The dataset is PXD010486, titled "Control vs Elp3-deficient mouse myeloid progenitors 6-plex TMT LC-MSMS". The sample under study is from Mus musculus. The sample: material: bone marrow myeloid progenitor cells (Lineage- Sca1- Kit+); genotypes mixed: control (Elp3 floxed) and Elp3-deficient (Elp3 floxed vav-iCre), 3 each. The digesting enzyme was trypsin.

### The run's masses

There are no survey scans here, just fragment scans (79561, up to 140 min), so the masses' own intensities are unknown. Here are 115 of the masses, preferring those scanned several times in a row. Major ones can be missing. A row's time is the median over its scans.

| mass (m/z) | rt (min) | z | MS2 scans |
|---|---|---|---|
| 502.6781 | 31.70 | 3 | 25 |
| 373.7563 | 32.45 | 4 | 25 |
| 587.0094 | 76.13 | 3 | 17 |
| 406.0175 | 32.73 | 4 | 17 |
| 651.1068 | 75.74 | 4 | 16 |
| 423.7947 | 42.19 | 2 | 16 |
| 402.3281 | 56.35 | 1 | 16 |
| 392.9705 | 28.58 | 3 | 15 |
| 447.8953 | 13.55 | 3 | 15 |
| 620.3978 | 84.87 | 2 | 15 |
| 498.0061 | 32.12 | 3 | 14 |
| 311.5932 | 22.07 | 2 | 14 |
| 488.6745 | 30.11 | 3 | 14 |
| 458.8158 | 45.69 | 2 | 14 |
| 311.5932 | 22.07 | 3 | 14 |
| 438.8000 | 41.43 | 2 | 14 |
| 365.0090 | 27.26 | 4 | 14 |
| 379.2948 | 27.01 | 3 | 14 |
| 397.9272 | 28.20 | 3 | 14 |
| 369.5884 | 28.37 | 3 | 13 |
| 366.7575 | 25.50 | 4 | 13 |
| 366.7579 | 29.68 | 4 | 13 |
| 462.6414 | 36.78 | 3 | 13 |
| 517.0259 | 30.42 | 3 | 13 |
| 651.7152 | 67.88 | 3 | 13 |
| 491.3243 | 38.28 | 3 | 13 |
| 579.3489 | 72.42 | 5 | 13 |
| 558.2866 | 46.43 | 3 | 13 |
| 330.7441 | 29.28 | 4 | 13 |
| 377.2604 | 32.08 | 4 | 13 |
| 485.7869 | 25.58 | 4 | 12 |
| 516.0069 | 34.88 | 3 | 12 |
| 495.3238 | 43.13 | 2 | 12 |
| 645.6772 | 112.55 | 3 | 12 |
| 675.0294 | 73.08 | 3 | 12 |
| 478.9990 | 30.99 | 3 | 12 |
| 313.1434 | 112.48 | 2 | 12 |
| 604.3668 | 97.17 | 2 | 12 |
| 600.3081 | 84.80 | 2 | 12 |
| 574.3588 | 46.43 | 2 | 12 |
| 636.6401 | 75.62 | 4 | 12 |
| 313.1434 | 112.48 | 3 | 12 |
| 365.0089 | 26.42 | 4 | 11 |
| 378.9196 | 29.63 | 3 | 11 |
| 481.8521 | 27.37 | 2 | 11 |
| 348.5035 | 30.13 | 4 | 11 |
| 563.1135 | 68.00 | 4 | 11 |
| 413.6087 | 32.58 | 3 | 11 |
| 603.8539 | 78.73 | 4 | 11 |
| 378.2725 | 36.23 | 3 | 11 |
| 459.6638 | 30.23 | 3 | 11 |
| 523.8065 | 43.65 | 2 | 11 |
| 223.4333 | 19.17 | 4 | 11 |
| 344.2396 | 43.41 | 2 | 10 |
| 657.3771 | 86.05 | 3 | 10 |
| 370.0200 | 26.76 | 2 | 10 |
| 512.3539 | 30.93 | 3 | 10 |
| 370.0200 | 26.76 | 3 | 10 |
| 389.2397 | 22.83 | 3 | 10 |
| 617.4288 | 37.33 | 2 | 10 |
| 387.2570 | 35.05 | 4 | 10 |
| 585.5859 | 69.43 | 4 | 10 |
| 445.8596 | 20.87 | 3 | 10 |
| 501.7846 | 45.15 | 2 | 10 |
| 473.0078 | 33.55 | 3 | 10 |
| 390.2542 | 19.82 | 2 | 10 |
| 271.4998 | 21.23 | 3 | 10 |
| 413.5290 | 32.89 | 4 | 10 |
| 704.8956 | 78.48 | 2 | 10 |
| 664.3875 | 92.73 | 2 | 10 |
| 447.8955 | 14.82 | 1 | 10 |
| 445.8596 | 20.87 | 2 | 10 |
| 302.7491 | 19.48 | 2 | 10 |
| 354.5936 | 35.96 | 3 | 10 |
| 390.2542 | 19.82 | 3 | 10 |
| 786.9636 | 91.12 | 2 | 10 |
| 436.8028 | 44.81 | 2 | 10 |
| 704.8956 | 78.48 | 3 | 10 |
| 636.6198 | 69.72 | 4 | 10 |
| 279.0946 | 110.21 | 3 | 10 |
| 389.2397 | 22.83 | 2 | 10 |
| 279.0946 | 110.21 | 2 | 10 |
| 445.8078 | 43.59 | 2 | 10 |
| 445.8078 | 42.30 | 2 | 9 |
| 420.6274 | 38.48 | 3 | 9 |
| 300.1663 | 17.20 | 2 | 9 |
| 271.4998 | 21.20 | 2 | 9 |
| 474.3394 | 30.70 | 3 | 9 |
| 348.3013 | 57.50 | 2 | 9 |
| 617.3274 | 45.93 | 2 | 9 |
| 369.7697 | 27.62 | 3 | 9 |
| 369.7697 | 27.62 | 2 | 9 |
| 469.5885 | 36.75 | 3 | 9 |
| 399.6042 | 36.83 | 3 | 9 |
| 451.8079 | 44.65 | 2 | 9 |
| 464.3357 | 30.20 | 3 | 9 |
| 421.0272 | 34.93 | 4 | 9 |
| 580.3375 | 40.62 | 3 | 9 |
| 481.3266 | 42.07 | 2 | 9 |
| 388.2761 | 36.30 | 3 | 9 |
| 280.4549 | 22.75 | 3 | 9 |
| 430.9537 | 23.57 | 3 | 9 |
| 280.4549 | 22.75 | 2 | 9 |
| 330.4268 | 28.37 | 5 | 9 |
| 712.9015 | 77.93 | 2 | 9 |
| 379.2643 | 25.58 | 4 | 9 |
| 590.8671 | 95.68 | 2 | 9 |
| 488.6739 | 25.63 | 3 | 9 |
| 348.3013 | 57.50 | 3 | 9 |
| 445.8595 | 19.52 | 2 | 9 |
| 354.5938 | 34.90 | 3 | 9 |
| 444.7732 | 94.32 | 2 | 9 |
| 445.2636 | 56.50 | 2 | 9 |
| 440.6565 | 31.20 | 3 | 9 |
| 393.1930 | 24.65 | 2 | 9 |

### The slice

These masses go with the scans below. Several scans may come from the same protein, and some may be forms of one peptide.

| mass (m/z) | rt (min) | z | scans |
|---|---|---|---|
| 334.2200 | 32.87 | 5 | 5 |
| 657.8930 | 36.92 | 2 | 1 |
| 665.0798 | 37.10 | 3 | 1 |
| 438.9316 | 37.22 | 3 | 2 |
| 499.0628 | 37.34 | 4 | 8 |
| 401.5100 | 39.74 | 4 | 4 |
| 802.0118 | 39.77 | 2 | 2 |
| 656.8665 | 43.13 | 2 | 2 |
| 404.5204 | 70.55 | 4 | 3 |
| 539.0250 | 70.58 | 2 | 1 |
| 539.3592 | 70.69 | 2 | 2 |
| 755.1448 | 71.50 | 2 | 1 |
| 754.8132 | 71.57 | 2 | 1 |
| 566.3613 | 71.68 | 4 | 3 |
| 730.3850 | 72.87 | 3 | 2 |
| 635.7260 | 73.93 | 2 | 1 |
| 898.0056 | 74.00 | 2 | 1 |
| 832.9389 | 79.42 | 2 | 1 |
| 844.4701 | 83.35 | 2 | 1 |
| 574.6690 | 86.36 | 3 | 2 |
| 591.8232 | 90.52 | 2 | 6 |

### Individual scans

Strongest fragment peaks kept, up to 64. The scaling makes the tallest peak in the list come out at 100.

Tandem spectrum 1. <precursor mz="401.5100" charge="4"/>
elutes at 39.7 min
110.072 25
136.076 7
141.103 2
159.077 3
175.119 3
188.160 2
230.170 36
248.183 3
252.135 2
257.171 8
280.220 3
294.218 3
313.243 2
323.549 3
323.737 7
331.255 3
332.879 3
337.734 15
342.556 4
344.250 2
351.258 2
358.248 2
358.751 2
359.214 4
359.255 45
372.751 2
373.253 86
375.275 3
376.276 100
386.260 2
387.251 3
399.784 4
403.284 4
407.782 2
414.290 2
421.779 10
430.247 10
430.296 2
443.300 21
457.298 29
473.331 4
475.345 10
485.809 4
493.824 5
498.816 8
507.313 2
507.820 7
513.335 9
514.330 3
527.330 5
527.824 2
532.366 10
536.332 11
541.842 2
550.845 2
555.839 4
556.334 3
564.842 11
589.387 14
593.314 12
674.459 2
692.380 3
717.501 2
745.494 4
Best match: [TMT6plex]-K[TMT6plex]SAPATGGVK[TMT6plex] (0.99)
Fragment ions: [(376.276, "y1+"), (475.345, "y2+"), (532.366, "y3+"), (589.387, "y4+"), (294.218, "b1++"), (674.459, "b2+"), (337.734, "b2++"), (745.494, "b3+"), (373.253, "b3++"), (421.779, "b4++"), (457.298, "b5++"), (507.820, "b6++"), (536.332, "b7++"), (564.842, "b8++"), (498.816, "b6-H2O++"), (527.330, "b7-H2O++"), (527.824, "b7-NH3++"), (555.839, "b8-H2O++"), (556.334, "b8-NH3++"), (717.501, "a3+"), (159.077, "int(SA)"), (230.170, "whole tag")]

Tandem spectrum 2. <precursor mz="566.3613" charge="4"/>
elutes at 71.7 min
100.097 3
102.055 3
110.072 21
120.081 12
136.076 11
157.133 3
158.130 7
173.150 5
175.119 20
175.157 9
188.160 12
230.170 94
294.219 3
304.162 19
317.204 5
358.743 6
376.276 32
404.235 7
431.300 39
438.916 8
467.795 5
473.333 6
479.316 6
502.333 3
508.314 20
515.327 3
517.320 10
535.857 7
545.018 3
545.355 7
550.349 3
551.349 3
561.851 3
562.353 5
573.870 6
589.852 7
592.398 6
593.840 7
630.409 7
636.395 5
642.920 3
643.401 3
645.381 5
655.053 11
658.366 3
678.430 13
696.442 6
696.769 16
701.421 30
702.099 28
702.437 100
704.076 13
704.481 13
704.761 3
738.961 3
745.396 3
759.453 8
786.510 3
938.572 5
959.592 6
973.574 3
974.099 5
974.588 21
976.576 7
Best match: [TMT6plex]-SSLLEK[TMT6plex]GLDGAK[TMT6plex]K[TMT6plex] (0.99)
Fragment ions: [(376.276, "y1+"), (431.300, "y4++"), (545.355, "y6++"), (573.870, "y7++"), (545.018, "y9+++"), (317.204, "b1+"), (404.235, "b2+"), (517.320, "b3+"), (630.409, "b4+"), (759.453, "b5+"), (701.421, "b9++"), (959.592, "y5-NH3+"), (550.349, "b6-NH3++"), (561.851, "prec-H2O++++"), (643.401, "int(K[TMT6plex]GLD)"), (102.055, "imm E"), (230.170, "whole tag")]

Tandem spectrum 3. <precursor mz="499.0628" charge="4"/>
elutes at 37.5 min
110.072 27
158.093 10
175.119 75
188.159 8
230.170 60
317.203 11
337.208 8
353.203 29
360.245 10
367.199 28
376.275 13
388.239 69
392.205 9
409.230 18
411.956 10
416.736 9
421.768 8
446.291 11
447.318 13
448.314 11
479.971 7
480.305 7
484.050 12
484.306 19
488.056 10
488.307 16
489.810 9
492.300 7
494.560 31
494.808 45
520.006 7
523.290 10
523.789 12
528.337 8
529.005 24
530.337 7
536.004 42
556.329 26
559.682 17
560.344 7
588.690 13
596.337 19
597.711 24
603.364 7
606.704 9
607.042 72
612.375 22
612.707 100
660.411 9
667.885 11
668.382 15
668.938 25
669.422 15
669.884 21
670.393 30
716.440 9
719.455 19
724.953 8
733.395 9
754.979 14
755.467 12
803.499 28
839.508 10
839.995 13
Best match: [TMT6plex]-SAPATGGVK[TMT6plex]K[TMT6plex]PHR (0.99)
Fragment ions: [(175.119, "y1+"), (409.230, "y3+"), (668.938, "y8++"), (446.291, "y8+++"), (719.455, "y9++"), (479.971, "y9+++"), (754.979, "y10++"), (803.499, "y11++"), (536.004, "y11+++"), (559.682, "y12+++"), (317.203, "b1+"), (388.239, "b2+"), (556.329, "b4+"), (529.005, "b10+++"), (607.042, "b12+++"), (158.093, "y1-NH3+"), (392.205, "y3-NH3+"), (360.245, "a2+"), (528.337, "a4+"), (494.560, "prec-H2O++++"), (494.808, "prec-NH3++++"), (110.072, "imm H"), (230.170, "whole tag"), (480.305, "y9+++ M+1")]

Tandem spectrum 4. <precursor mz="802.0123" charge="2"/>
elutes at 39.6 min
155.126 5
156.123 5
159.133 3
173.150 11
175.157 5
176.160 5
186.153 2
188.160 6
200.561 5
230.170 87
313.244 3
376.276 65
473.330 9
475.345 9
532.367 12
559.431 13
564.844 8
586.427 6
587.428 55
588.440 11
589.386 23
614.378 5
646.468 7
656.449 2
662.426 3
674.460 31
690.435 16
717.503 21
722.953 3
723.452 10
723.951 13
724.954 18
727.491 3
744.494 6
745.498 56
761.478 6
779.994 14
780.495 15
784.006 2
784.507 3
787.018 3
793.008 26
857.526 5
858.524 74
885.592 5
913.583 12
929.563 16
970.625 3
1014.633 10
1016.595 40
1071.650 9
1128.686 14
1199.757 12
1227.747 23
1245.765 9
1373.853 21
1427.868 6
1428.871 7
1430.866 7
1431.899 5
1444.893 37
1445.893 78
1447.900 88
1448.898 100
Same neutral mass as scan 1, in a different charge state and at about the same time. Shared peaks include scan 1's b2+, b3+, b8++, y1+, y2+, y3+ and y4+.
Best match: [TMT6plex]-K[TMT6plex]SAPATGGVK[TMT6plex] (0.99)
Fragment ions: [(376.276, "y1+"), (475.345, "y2+"), (532.367, "y3+"), (589.386, "y4+"), (690.435, "y5+"), (761.478, "y6+"), (858.524, "y7+"), (929.563, "y8+"), (1016.595, "y9+"), (587.428, "b1+"), (674.460, "b2+"), (745.498, "b3+"), (913.583, "b5+"), (1014.633, "b6+"), (1071.650, "b7+"), (1128.686, "b8+"), (564.844, "b8++"), (1227.747, "b9+"), (614.378, "b9++"), (656.449, "b2-H2O+"), (727.491, "b3-H2O+"), (559.431, "a1+"), (646.468, "a2+"), (717.503, "a3+"), (885.592, "a5+"), (1199.757, "a9+"), (793.008, "prec-H2O++"), (230.170, "whole tag")]

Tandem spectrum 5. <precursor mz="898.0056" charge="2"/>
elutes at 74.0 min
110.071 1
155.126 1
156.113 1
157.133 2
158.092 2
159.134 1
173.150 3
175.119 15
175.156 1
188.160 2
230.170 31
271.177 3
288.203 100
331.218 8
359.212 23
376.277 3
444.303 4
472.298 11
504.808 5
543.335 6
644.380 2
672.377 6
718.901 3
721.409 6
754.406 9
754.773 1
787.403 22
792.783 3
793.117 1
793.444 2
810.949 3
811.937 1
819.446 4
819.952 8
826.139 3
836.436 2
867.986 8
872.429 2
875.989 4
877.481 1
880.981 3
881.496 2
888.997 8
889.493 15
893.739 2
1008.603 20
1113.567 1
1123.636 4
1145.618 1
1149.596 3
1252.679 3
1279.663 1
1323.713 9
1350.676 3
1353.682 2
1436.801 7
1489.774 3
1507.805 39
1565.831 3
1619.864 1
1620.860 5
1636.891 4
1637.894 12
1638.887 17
Best match: [TMT6plex]-EIAQ[Deamidated]DFK[TMT6plex]TDLR (0.99)
Fragment ions: [(175.119, "y1+"), (288.203, "y2+"), (1008.603, "y6+"), (504.808, "y6++"), (1123.636, "y7+"), (1252.679, "y8+"), (1323.713, "y9+"), (1436.801, "y10+"), (718.901, "y10++"), (359.212, "b1+"), (472.298, "b2+"), (543.335, "b3+"), (672.377, "b4+"), (787.403, "b5+"), (1507.805, "b9+"), (754.406, "b9++"), (810.949, "b10++"), (158.092, "y1-NH3+"), (271.177, "y2-NH3+"), (331.218, "a1+"), (444.303, "a2+"), (644.380, "a4+"), (888.997, "prec-H2O++"), (889.493, "prec-NH3++"), (721.409, "int(DFK[TMT6plex]T)"), (230.170, "whole tag")]

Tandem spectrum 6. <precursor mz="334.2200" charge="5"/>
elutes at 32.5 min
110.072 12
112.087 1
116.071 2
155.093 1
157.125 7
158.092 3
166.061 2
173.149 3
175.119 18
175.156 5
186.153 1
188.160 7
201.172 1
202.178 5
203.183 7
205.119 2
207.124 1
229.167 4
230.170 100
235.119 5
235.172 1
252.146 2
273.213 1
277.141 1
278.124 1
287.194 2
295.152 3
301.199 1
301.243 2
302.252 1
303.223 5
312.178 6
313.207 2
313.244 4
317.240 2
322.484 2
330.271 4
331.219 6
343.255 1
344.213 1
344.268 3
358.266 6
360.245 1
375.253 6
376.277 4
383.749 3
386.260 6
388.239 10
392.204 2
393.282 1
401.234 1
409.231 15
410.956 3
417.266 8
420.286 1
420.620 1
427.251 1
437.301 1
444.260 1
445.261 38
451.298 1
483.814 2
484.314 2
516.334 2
Relative to scan 3, this peptide measures about 326.16 Da lighter. Shared peaks include that scan's y1+ and y3+. Shifted by that mass, divided by the ion's charge: scan 3's b10+++ to 420.286 (b6+++ here).
Best match: [TMT6plex]-TGGVK[TMT6plex]K[TMT6plex]PHR (0.99)
Fragment ions: [(175.119, "y1+"), (312.178, "y2+"), (409.231, "y3+"), (205.119, "y3++"), (383.749, "y4++"), (375.253, "y5+++"), (331.219, "b1+"), (388.239, "b2+"), (445.261, "b3+"), (451.298, "b5++"), (420.286, "b6+++"), (158.092, "y1-NH3+"), (295.152, "y2-NH3+"), (392.204, "y3-NH3+"), (427.251, "b3-H2O+"), (303.223, "a1+"), (360.245, "a2+"), (417.266, "a3+"), (110.072, "imm H"), (112.087, "imm R-NH3"), (230.170, "whole tag"), (420.620, "b6+++ M+1")]

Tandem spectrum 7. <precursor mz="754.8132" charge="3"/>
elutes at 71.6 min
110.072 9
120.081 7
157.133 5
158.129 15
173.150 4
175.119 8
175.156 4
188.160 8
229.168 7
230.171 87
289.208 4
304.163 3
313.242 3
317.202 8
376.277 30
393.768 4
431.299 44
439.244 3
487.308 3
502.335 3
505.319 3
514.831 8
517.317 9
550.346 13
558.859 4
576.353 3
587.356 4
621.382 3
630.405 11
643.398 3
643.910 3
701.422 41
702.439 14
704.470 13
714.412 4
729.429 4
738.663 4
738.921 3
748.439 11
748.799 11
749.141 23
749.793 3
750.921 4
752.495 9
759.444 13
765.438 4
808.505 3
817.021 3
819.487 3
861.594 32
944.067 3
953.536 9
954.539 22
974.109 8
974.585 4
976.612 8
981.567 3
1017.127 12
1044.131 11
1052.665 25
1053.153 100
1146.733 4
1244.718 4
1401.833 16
The same neutral mass as scan 2, at another charge and at about the same time. The peaks in common include scan 2's b1+, b3+, b4+, b5+, b9++, y1+ and y4++.
Best match: [TMT6plex]-SSLLEK[TMT6plex]GLDGAK[TMT6plex]K[TMT6plex] (0.99)
Fragment ions: [(376.277, "y1+"), (861.594, "y4+"), (431.299, "y4++"), (976.612, "y5+"), (1146.733, "y7+"), (752.495, "y8++"), (817.021, "y9++"), (317.202, "b1+"), (517.317, "b3+"), (630.405, "b4+"), (759.444, "b5+"), (558.859, "b6++"), (587.356, "b7++"), (643.910, "b8++"), (1401.833, "b9+"), (701.422, "b9++"), (765.438, "b11++"), (944.067, "b12++"), (808.505, "y9-NH3++"), (550.346, "b6-NH3++"), (289.208, "a1+"), (748.799, "prec-H2O+++"), (749.141, "prec-NH3+++"), (643.398, "int(K[TMT6plex]GLD)"), (230.171, "whole tag")]

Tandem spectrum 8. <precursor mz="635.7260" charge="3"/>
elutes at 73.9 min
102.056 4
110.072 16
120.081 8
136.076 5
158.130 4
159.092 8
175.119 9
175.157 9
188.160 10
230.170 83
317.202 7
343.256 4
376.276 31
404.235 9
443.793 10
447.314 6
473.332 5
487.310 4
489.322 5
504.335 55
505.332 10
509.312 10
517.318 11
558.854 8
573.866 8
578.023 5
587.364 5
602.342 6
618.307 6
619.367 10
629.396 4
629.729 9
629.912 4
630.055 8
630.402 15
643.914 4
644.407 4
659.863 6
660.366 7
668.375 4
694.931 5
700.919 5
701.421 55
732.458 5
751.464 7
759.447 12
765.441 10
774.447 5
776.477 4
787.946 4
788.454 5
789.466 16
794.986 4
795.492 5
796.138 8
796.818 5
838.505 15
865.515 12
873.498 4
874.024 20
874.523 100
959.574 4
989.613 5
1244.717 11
Relative to scan 2, the neutral mass is about 357.26 Da lighter. Recurring here: scan 2's b1+, b2+, b3+, b4+, b5+, b9++ and y1+.
Best match: [TMT6plex]-SSLLEK[TMT6plex]GLDGAK[TMT6plex] (0.99)
Fragment ions: [(376.276, "y1+"), (447.314, "y2+"), (504.335, "y3+"), (619.367, "y4+"), (789.466, "y6+"), (573.866, "y7++"), (694.931, "y9++"), (751.464, "y10++"), (794.986, "y11++"), (317.202, "b1+"), (404.235, "b2+"), (517.318, "b3+"), (630.402, "b4+"), (759.447, "b5+"), (558.854, "b6++"), (587.364, "b7++"), (643.914, "b8++"), (701.421, "b9++"), (765.441, "b11++"), (487.310, "y3-NH3+"), (602.342, "y4-NH3+"), (489.322, "a3+"), (629.729, "prec-H2O+++"), (630.055, "prec-NH3+++"), (102.056, "imm E"), (230.170, "whole tag"), (795.492, "y11++ M+1")]

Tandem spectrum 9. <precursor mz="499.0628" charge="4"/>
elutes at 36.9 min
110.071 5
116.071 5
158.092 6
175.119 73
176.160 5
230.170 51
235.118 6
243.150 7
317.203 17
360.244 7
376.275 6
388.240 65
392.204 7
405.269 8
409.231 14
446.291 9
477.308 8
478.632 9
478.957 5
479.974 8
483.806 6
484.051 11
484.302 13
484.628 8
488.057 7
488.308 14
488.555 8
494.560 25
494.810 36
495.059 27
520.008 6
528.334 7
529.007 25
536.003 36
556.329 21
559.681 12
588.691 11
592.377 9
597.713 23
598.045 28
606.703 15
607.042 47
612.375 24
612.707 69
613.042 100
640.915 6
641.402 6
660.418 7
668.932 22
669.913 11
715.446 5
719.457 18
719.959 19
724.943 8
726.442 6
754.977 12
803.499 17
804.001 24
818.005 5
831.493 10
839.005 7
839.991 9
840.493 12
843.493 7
Same precursor as scan 3. Recurring here: that scan's y8++, y8+++, y9++, y9+++, y10++, y11++, y11+++ and y12+++.
Best match: [TMT6plex]-SAPATGGVK[TMT6plex]K[TMT6plex]PHR (0.99)
Fragment ions: [(175.119, "y1+"), (409.231, "y3+"), (668.932, "y8++"), (446.291, "y8+++"), (719.457, "y9++"), (479.974, "y9+++"), (754.977, "y10++"), (803.499, "y11++"), (536.003, "y11+++"), (559.681, "y12+++"), (317.203, "b1+"), (388.240, "b2+"), (556.329, "b4+"), (529.007, "b10+++"), (607.042, "b12+++"), (158.092, "y1-NH3+"), (392.204, "y3-NH3+"), (660.418, "y8-NH3++"), (360.244, "a2+"), (528.334, "a4+"), (494.560, "prec-H2O++++"), (494.810, "prec-NH3++++"), (235.118, "int(PH)"), (592.377, "int(K[TMT6plex]PH)"), (110.071, "imm H"), (230.170, "whole tag"), (495.059, "prec-NH3++++ M+1"), (719.959, "y9++ M+1"), (804.001, "y11++ M+1")]

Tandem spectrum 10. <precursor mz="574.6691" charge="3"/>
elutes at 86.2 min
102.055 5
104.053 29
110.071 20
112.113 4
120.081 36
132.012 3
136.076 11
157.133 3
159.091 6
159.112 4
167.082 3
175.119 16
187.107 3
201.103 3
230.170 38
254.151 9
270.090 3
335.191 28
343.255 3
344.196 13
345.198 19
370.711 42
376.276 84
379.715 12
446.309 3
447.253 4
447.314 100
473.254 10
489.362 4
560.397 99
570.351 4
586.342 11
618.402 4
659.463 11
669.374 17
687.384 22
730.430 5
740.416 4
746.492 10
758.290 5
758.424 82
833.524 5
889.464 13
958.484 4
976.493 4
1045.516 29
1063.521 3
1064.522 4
Best match: [TMT6plex]-N[Deamidated]QLTAMSSVLAK[TMT6plex] (0.98)
Fragment ions: [(376.276, "y1+"), (447.314, "y2+"), (560.397, "y3+"), (659.463, "y4+"), (746.492, "y5+"), (833.524, "y6+"), (345.198, "b1+"), (473.254, "b2+"), (586.342, "b3+"), (687.384, "b4+"), (758.424, "b5+"), (889.464, "b6+"), (976.493, "b7+"), (1063.521, "b8+"), (669.374, "b4-H2O+"), (740.416, "b5-H2O+"), (958.484, "b7-H2O+"), (1045.516, "b8-H2O+"), (730.430, "a5+"), (159.112, "int(SV-CO)"), (187.107, "int(SV)"), (104.053, "imm M"), (230.170, "whole tag"), (1064.522, "b8+ M+1")]

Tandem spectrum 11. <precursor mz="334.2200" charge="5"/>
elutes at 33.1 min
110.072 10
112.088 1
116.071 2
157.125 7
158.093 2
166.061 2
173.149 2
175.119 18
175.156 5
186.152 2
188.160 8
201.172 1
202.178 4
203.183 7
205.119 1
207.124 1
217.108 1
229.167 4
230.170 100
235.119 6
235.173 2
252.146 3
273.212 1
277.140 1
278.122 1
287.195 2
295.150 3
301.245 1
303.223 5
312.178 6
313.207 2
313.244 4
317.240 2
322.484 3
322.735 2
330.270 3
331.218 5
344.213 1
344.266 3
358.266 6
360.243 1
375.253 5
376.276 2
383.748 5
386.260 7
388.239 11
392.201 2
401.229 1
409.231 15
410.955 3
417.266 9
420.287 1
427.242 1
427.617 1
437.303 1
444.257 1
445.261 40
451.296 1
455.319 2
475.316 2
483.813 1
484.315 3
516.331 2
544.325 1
The same precursor as scan 6. Shared peaks include scan 6's b5++, b6+++, y1+, y2+, y3+, y3++, y4++ and y5+++.
Best match: [TMT6plex]-TGGVK[TMT6plex]K[TMT6plex]PHR (0.99)
Fragment ions: [(175.119, "y1+"), (312.178, "y2+"), (409.231, "y3+"), (205.119, "y3++"), (383.748, "y4++"), (375.253, "y5+++"), (331.218, "b1+"), (388.239, "b2+"), (445.261, "b3+"), (544.325, "b4+"), (451.296, "b5++"), (420.287, "b6+++"), (158.093, "y1-NH3+"), (295.150, "y2-NH3+"), (392.201, "y3-NH3+"), (303.223, "a1+"), (360.243, "a2+"), (417.266, "a3+"), (516.331, "a4+"), (110.072, "imm H"), (112.088, "imm R-NH3"), (230.170, "whole tag")]

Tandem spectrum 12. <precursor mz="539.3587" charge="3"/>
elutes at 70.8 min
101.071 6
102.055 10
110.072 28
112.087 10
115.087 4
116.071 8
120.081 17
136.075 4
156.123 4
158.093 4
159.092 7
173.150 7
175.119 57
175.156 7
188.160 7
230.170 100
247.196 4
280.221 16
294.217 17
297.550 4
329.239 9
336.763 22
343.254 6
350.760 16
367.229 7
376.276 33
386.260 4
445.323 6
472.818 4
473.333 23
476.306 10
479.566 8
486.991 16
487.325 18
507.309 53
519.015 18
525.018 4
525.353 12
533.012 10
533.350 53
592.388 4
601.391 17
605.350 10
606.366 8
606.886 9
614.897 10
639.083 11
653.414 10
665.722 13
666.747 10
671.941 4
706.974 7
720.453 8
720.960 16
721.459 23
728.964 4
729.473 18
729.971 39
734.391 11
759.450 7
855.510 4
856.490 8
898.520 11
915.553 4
Best match: [TMT6plex]-K[TMT6plex]LPFQRLVR via the M+1 peak (0.98)
Fragment ions: [(175.119, "y1+"), (915.553, "y7+"), (294.217, "b1++"), (350.760, "b2++"), (472.818, "b4++"), (614.897, "b6++"), (158.093, "y1-NH3+"), (898.520, "y7-NH3+"), (533.350, "prec-NH3+++"), (101.071, "imm Q"), (112.087, "imm R-NH3"), (120.081, "imm F"), (230.170, "whole tag")]

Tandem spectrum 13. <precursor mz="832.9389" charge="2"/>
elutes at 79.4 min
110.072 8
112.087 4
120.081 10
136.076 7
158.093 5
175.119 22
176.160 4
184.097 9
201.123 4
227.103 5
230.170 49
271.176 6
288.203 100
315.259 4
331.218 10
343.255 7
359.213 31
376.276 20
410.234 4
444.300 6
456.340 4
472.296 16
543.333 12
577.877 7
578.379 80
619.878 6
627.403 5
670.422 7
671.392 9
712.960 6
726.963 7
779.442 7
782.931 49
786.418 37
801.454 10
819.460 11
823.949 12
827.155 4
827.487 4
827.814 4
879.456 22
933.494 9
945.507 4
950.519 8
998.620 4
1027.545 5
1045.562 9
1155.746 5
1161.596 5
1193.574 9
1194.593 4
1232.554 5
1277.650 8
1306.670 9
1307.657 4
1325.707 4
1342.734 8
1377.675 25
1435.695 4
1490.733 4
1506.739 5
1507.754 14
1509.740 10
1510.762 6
Relative to scan 5, this peptide measures about 130.13 Da lighter. The peaks in common include that scan's b1+, b2+, b3+, y1+ and y2+. Moved by the same mass: scan 5's b9+ to 1377.675, y9+ to 1193.574, y10+ to 1306.670.
Best match: [TMT6plex]-EIAQDFK[Succinyl]TDLR (0.90)
Fragment ions: [(175.119, "y1+"), (288.203, "y2+"), (879.456, "y6+"), (1193.574, "y9+"), (1306.670, "y10+"), (359.213, "b1+"), (472.296, "b2+"), (543.333, "b3+"), (671.392, "b4+"), (786.418, "b5+"), (933.494, "b6+"), (1161.596, "b7+"), (1377.675, "b9+"), (158.093, "y1-NH3+"), (271.176, "y2-NH3+"), (331.218, "a1+"), (444.300, "a2+"), (112.087, "imm R-NH3"), (120.081, "imm F"), (230.170, "whole tag")]

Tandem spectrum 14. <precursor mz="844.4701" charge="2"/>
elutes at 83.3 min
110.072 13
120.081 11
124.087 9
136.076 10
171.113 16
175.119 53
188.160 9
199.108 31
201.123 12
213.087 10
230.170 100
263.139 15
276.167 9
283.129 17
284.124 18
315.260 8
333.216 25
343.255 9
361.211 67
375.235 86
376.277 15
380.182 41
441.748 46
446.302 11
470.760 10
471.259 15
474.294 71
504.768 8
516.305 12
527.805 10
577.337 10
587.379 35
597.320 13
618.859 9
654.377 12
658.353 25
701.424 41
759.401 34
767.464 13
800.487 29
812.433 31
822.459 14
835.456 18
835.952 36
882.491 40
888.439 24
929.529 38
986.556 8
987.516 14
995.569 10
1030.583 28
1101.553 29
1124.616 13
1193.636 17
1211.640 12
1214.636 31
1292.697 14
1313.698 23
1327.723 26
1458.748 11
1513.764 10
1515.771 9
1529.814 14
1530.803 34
Best match: [TMT6plex]-MLLNVETPADVTR (0.99)
Fragment ions: [(175.119, "y1+"), (276.167, "y2+"), (375.235, "y3+"), (658.353, "y6+"), (759.401, "y7+"), (888.439, "y8+"), (987.516, "y9+"), (1101.553, "y10+"), (1214.636, "y11+"), (1327.723, "y12+"), (361.211, "b1+"), (474.294, "b2+"), (587.379, "b3+"), (701.424, "b4+"), (800.487, "b5+"), (929.529, "b6+"), (1030.583, "b7+"), (1313.698, "b10+"), (333.216, "a1+"), (446.302, "a2+"), (835.456, "prec-H2O++"), (835.952, "prec-NH3++"), (171.113, "int(TP-CO)"), (199.108, "int(TP)"), (201.123, "int(VT)"), (284.124, "int(PAD)"), (230.170, "whole tag")]

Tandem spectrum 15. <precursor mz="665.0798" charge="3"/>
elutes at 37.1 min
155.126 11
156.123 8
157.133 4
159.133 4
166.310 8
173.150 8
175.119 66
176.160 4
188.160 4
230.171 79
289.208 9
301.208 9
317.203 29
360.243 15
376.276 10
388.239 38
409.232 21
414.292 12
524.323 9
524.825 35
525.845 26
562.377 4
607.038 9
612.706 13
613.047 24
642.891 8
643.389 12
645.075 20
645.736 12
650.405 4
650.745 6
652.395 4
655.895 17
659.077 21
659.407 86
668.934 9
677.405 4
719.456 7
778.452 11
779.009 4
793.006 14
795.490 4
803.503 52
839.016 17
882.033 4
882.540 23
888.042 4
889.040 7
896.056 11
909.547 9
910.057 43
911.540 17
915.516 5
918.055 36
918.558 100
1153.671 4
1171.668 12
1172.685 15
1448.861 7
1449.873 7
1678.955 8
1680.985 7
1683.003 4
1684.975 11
Same neutral mass as scan 3, in a different charge state and at about the same time. The peaks in common include scan 3's b1+, b2+, y1+, y3+, y8++, y9++ and y11++.
Best match: [TMT6plex]-SAPATGGVK[TMT6plex]K[TMT6plex]PHR (0.99)
Fragment ions: [(175.119, "y1+"), (409.232, "y3+"), (562.377, "y5++"), (668.934, "y8++"), (719.456, "y9++"), (803.503, "y11++"), (839.016, "y12++"), (317.203, "b1+"), (388.239, "b2+"), (793.006, "b10++"), (910.057, "b12++"), (289.208, "a1+"), (360.243, "a2+"), (659.077, "prec-H2O+++"), (659.407, "prec-NH3+++"), (230.171, "whole tag")]

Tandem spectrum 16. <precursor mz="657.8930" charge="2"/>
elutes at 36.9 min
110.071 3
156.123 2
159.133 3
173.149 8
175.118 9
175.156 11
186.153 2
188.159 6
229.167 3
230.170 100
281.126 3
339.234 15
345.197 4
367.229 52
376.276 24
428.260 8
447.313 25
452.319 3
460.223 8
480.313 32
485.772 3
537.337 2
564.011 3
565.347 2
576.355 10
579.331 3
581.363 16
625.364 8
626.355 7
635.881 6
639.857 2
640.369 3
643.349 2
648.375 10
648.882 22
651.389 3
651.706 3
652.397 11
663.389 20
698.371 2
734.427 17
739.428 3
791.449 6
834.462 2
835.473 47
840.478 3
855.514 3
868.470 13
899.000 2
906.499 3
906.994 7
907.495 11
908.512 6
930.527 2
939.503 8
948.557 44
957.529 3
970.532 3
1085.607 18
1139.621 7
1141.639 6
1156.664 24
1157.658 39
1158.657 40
Best match: [TMT6plex]-HLTASEAK[TMT6plex] (0.99)
Fragment ions: [(376.276, "y1+"), (447.313, "y2+"), (576.355, "y3+"), (663.389, "y4+"), (734.427, "y5+"), (835.473, "y6+"), (948.557, "y7+"), (367.229, "b1+"), (480.313, "b2+"), (581.363, "b3+"), (652.397, "b4+"), (739.428, "b5+"), (868.470, "b6+"), (939.503, "b7+"), (339.234, "a1+"), (452.319, "a2+"), (840.478, "a6+"), (648.882, "prec-H2O++"), (110.071, "imm H"), (230.170, "whole tag")]

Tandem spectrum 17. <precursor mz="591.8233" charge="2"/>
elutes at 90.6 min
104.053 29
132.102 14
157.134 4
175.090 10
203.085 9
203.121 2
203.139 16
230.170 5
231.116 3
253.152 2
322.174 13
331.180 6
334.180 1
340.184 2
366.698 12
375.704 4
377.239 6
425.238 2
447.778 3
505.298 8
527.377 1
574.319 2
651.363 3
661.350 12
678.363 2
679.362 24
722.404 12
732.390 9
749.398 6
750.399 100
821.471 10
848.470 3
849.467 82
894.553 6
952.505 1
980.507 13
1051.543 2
Best match: [TMT6plex]-FQSSAVMAL (0.99)
Fragment ions: [(132.102, "y1+"), (203.139, "y2+"), (334.180, "y3+"), (377.239, "b1+"), (505.298, "b2+"), (679.362, "b4+"), (750.399, "b5+"), (849.467, "b6+"), (980.507, "b7+"), (1051.543, "b8+"), (574.319, "b3-H2O+"), (661.350, "b4-H2O+"), (732.390, "b5-H2O+"), (651.363, "a4+"), (722.404, "a5+"), (821.471, "a6+"), (175.090, "int(MA-CO)"), (203.085, "int(MA)"), (203.121, "int(VM-CO)"), (231.116, "int(VM)"), (104.053, "imm M"), (230.170, "whole tag")]

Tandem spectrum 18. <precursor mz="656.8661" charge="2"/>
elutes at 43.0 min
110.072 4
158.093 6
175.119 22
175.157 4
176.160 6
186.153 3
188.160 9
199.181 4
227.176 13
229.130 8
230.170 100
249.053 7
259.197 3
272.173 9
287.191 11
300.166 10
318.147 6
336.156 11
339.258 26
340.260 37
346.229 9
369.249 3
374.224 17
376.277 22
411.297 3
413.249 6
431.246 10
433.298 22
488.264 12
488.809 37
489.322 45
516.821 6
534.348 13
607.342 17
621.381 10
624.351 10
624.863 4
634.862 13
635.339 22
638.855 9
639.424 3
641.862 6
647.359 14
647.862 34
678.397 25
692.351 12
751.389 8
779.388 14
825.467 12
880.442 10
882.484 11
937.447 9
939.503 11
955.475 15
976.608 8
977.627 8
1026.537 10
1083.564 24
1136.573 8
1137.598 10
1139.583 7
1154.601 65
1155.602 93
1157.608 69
Best match: [TMT6plex]-GSGGFGSTGK[TMT6plex] (0.99)
Fragment ions: [(376.277, "y1+"), (433.298, "y2+"), (534.348, "y3+"), (621.381, "y4+"), (678.397, "y5+"), (825.467, "y6+"), (882.484, "y7+"), (939.503, "y8+"), (1026.537, "y9+"), (287.191, "b1+"), (374.224, "b2+"), (431.246, "b3+"), (488.264, "b4+"), (635.339, "b5+"), (692.351, "b6+"), (779.388, "b7+"), (880.442, "b8+"), (937.447, "b9+"), (259.197, "a1+"), (346.229, "a2+"), (607.342, "a5+"), (751.389, "a7+"), (647.862, "prec-H2O++"), (230.170, "whole tag")]

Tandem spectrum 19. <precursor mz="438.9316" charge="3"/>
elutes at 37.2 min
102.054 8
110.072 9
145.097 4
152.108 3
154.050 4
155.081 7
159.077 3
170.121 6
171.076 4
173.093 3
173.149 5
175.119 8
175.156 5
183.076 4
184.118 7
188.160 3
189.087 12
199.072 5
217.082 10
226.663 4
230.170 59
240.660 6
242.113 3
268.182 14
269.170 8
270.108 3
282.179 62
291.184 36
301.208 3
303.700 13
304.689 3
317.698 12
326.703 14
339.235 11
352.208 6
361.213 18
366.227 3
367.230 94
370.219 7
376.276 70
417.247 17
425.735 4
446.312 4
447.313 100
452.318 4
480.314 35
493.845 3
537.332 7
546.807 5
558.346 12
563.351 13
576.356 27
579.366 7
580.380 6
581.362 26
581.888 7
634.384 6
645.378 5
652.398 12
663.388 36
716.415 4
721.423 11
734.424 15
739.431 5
The same neutral mass as scan 16, in a different charge state and at about the same time. Shared peaks include that scan's b3+, b4+, b5+, y1+, y2+, y3+, y4+ and y5+.
Best match: [TMT6plex]-HLTASEAK[TMT6plex] (0.99)
Fragment ions: [(376.276, "y1+"), (447.313, "y2+"), (576.356, "y3+"), (663.388, "y4+"), (734.424, "y5+"), (367.230, "b1+"), (184.118, "b1++"), (480.314, "b2+"), (240.660, "b2++"), (581.362, "b3+"), (291.184, "b3++"), (652.398, "b4+"), (326.703, "b4++"), (739.431, "b5+"), (370.219, "b5++"), (558.346, "y3-H2O+"), (645.378, "y4-H2O+"), (716.415, "y5-H2O+"), (563.351, "b3-H2O+"), (282.179, "b3-H2O++"), (634.384, "b4-H2O+"), (317.698, "b4-H2O++"), (721.423, "b5-H2O+"), (361.213, "b5-H2O++"), (425.735, "b6-H2O++"), (339.235, "a1+"), (452.318, "a2+"), (145.097, "int(TA-CO)"), (155.081, "int(TA-H2O)"), (159.077, "int(AS)"), (173.093, "int(TA)"), (189.087, "int(SE-CO)"), (199.072, "int(SE-H2O)"), (217.082, "int(SE)"), (102.054, "imm E"), (110.072, "imm H"), (230.170, "whole tag")]

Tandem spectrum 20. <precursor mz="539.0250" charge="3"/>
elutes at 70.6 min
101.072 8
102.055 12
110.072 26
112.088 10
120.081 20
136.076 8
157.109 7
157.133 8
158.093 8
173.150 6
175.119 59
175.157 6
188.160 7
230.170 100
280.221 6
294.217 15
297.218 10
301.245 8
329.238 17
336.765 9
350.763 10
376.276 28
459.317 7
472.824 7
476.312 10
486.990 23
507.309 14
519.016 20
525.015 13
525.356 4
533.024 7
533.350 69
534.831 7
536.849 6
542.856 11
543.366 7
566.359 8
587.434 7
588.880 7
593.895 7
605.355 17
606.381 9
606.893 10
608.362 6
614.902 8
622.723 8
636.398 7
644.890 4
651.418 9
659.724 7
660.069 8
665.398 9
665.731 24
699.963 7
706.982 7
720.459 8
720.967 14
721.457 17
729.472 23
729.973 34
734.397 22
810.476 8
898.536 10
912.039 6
Best match: [TMT6plex]-K[TMT6plex]LPFQRLVR (0.98)
Fragment ions: [(175.119, "y1+"), (543.366, "y4+"), (587.434, "b1+"), (294.217, "b1++"), (350.763, "b2++"), (472.824, "b4++"), (536.849, "b5++"), (614.902, "b6++"), (720.967, "b8++"), (157.109, "y1-H2O+"), (158.093, "y1-NH3+"), (898.536, "y7-NH3+"), (606.381, "b6-NH3++"), (533.024, "prec-H2O+++"), (533.350, "prec-NH3+++"), (101.072, "imm Q"), (112.088, "imm R-NH3"), (120.081, "imm F"), (230.170, "whole tag")]

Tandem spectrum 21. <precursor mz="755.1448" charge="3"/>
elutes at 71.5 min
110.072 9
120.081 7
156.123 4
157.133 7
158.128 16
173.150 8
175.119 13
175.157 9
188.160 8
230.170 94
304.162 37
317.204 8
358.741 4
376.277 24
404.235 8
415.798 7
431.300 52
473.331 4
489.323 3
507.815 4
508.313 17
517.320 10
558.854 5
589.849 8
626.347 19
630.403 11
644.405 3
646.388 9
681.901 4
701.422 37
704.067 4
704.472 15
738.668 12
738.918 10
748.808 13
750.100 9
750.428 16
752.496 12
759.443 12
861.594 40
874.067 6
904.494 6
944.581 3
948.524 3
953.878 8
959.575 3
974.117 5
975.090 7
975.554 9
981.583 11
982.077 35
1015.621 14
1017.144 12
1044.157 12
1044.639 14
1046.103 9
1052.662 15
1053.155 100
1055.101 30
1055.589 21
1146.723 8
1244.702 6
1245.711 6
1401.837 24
Best match: [TMT6plex]-SSLLEK[TMT6plex]GLDGAK[TMT6plex]K[TMT6plex] via the M+1 peak (0.99)
Fragment ions: [(376.277, "y1+"), (861.594, "y4+"), (431.300, "y4++"), (1146.723, "y7+"), (752.496, "y8++"), (317.204, "b1+"), (404.235, "b2+"), (517.320, "b3+"), (630.403, "b4+"), (759.443, "b5+"), (558.854, "b6++"), (1401.837, "b9+"), (701.422, "b9++"), (489.323, "a3+"), (748.808, "prec-H2O+++"), (230.170, "whole tag")]

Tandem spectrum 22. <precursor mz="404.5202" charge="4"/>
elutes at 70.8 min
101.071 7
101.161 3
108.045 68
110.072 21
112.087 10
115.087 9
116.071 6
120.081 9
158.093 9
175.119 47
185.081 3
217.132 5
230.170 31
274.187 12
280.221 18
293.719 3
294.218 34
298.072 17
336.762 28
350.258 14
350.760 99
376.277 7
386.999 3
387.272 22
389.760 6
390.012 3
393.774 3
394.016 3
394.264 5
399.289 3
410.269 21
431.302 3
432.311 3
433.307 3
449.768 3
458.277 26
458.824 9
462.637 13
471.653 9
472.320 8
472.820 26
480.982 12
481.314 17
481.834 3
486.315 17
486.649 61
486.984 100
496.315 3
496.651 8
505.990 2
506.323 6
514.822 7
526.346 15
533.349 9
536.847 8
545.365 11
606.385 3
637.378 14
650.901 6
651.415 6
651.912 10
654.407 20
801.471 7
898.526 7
Same neutral mass as scan 20, at another charge and at about the same time. Recurring here: scan 20's b1++, b2++, b4++, b5++ and y1+.
Best match: [TMT6plex]-K[TMT6plex]LPFQRLVR (0.99)
Fragment ions: [(175.119, "y1+"), (274.187, "y2+"), (387.272, "y3+"), (458.277, "y7++"), (514.822, "y8++"), (294.218, "b1++"), (350.760, "b2++"), (399.289, "b3++"), (472.820, "b4++"), (536.847, "b5++"), (410.269, "b6+++"), (480.982, "b8+++"), (158.093, "y1-NH3+"), (526.346, "y4-NH3+"), (654.407, "y5-NH3+"), (801.471, "y6-NH3+"), (898.526, "y7-NH3+"), (449.768, "y7-NH3++"), (606.385, "b6-NH3++"), (101.071, "imm Q"), (112.087, "imm R-NH3"), (120.081, "imm F"), (230.170, "whole tag"), (481.314, "b8+++ M+1")]

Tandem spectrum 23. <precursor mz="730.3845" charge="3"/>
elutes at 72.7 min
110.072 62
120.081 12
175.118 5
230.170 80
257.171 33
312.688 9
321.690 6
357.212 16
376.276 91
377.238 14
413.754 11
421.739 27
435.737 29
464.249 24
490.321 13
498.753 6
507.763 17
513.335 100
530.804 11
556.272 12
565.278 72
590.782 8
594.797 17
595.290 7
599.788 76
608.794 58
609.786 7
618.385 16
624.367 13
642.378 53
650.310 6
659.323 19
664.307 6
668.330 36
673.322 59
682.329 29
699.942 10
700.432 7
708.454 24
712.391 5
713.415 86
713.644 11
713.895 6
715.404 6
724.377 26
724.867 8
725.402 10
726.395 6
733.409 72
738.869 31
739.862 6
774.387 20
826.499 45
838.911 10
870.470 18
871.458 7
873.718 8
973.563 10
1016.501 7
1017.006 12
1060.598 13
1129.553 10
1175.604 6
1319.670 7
Best match: [TMT6plex]-FLQDHGSDSFLAEHK[TMT6plex] (0.99)
Fragment ions: [(376.276, "y1+"), (513.335, "y2+"), (257.171, "y2++"), (642.378, "y3+"), (321.690, "y3++"), (713.415, "y4+"), (357.212, "y4++"), (826.499, "y5+"), (413.754, "y5++"), (973.563, "y6+"), (1060.598, "y7+"), (530.804, "y7++"), (1319.670, "y10+"), (377.238, "b1+"), (490.321, "b2+"), (618.385, "b3+"), (733.409, "b4+"), (870.470, "b5+"), (435.737, "b5++"), (464.249, "b6++"), (507.763, "b7++"), (1129.553, "b8+"), (565.278, "b8++"), (608.794, "b9++"), (682.329, "b10++"), (738.869, "b11++"), (774.387, "b12++"), (838.911, "b13++"), (624.367, "y3-H2O+"), (312.688, "y3-H2O++"), (715.404, "b4-H2O+"), (498.753, "b7-H2O++"), (556.272, "b8-H2O++"), (599.788, "b9-H2O++"), (673.322, "b10-H2O++"), (724.377, "prec-H2O+++"), (110.072, "imm H"), (120.081, "imm F"), (230.170, "whole tag")]

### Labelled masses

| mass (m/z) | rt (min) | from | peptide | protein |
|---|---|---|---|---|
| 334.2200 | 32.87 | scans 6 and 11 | [TMT6plex]-TGGVK[TMT6plex]K[TMT6plex]PHR | H3c1 (or a close relative) |
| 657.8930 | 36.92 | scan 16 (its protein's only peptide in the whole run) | [TMT6plex]-HLTASEAK[TMT6plex] | Fen1 (rests on one peptide) |
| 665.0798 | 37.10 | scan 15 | [TMT6plex]-SAPATGGVK[TMT6plex]K[TMT6plex]PHR | H3c1 (or a close relative) |
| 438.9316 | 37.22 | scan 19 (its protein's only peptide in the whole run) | [TMT6plex]-HLTASEAK[TMT6plex] | Fen1 (rests on one peptide) |
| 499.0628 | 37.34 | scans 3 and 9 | [TMT6plex]-SAPATGGVK[TMT6plex]K[TMT6plex]PHR | H3c1 (or a close relative) |
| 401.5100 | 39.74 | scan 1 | [TMT6plex]-K[TMT6plex]SAPATGGVK[TMT6plex] | H3c1 (or a close relative) |
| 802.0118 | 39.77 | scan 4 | [TMT6plex]-K[TMT6plex]SAPATGGVK[TMT6plex] | H3c1 (or a close relative) |
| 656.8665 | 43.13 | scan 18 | [TMT6plex]-GSGGFGSTGK[TMT6plex] | Dut |
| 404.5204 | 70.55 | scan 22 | [TMT6plex]-K[TMT6plex]LPFQRLVR | H3c1 (or a close relative) |
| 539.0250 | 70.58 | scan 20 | [TMT6plex]-K[TMT6plex]LPFQRLVR | H3c1 (or a close relative) |
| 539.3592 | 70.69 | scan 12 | [TMT6plex]-K[TMT6plex]LPFQRLVR via the M+1 peak | H3c1 (or a close relative) |
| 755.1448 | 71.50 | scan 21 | [TMT6plex]-SSLLEK[TMT6plex]GLDGAK[TMT6plex]K[TMT6plex] via the M+1 peak | DCD of Homo sapiens, a contaminant |
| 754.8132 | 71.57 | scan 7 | [TMT6plex]-SSLLEK[TMT6plex]GLDGAK[TMT6plex]K[TMT6plex] | DCD of Homo sapiens, a contaminant |
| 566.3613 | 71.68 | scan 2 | [TMT6plex]-SSLLEK[TMT6plex]GLDGAK[TMT6plex]K[TMT6plex] | DCD of Homo sapiens, a contaminant |
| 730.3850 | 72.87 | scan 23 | [TMT6plex]-FLQDHGSDSFLAEHK[TMT6plex] | Fkbp3 |
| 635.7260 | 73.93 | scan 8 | [TMT6plex]-SSLLEK[TMT6plex]GLDGAK[TMT6plex] | DCD of Homo sapiens, a contaminant |
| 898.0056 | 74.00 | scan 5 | [TMT6plex]-EIAQ[Deamidated]DFK[TMT6plex]TDLR | H3c1 (or a close relative) |
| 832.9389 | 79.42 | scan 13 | [TMT6plex]-EIAQDFK[Succinyl]TDLR | H3c1 (or a close relative) |
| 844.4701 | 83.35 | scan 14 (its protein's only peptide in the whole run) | [TMT6plex]-MLLNVETPADVTR | Riox2 (rests on one peptide) |
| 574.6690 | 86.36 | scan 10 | [TMT6plex]-N[Deamidated]QLTAMSSVLAK[TMT6plex] | Eif3a |
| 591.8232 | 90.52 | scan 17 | [TMT6plex]-FQSSAVMAL | H3c1 (or a close relative) |

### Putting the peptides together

- Scans 1, 3, 4, 5, 6, 9, 11, 12, 13, 15, 17, 20 and 22: 6 peptides of Histone H3.1 (H3c1, P68433). These scans cover residues 28-41 and 65-93 of its 136 residues. Each could also come from a close relative.
- Scans 2, 7, 8 and 21: 2 peptides of Dermcidin (DCD, P81605, Homo sapiens), a common contaminant. These scans cover residues 63-75 of its 110 residues.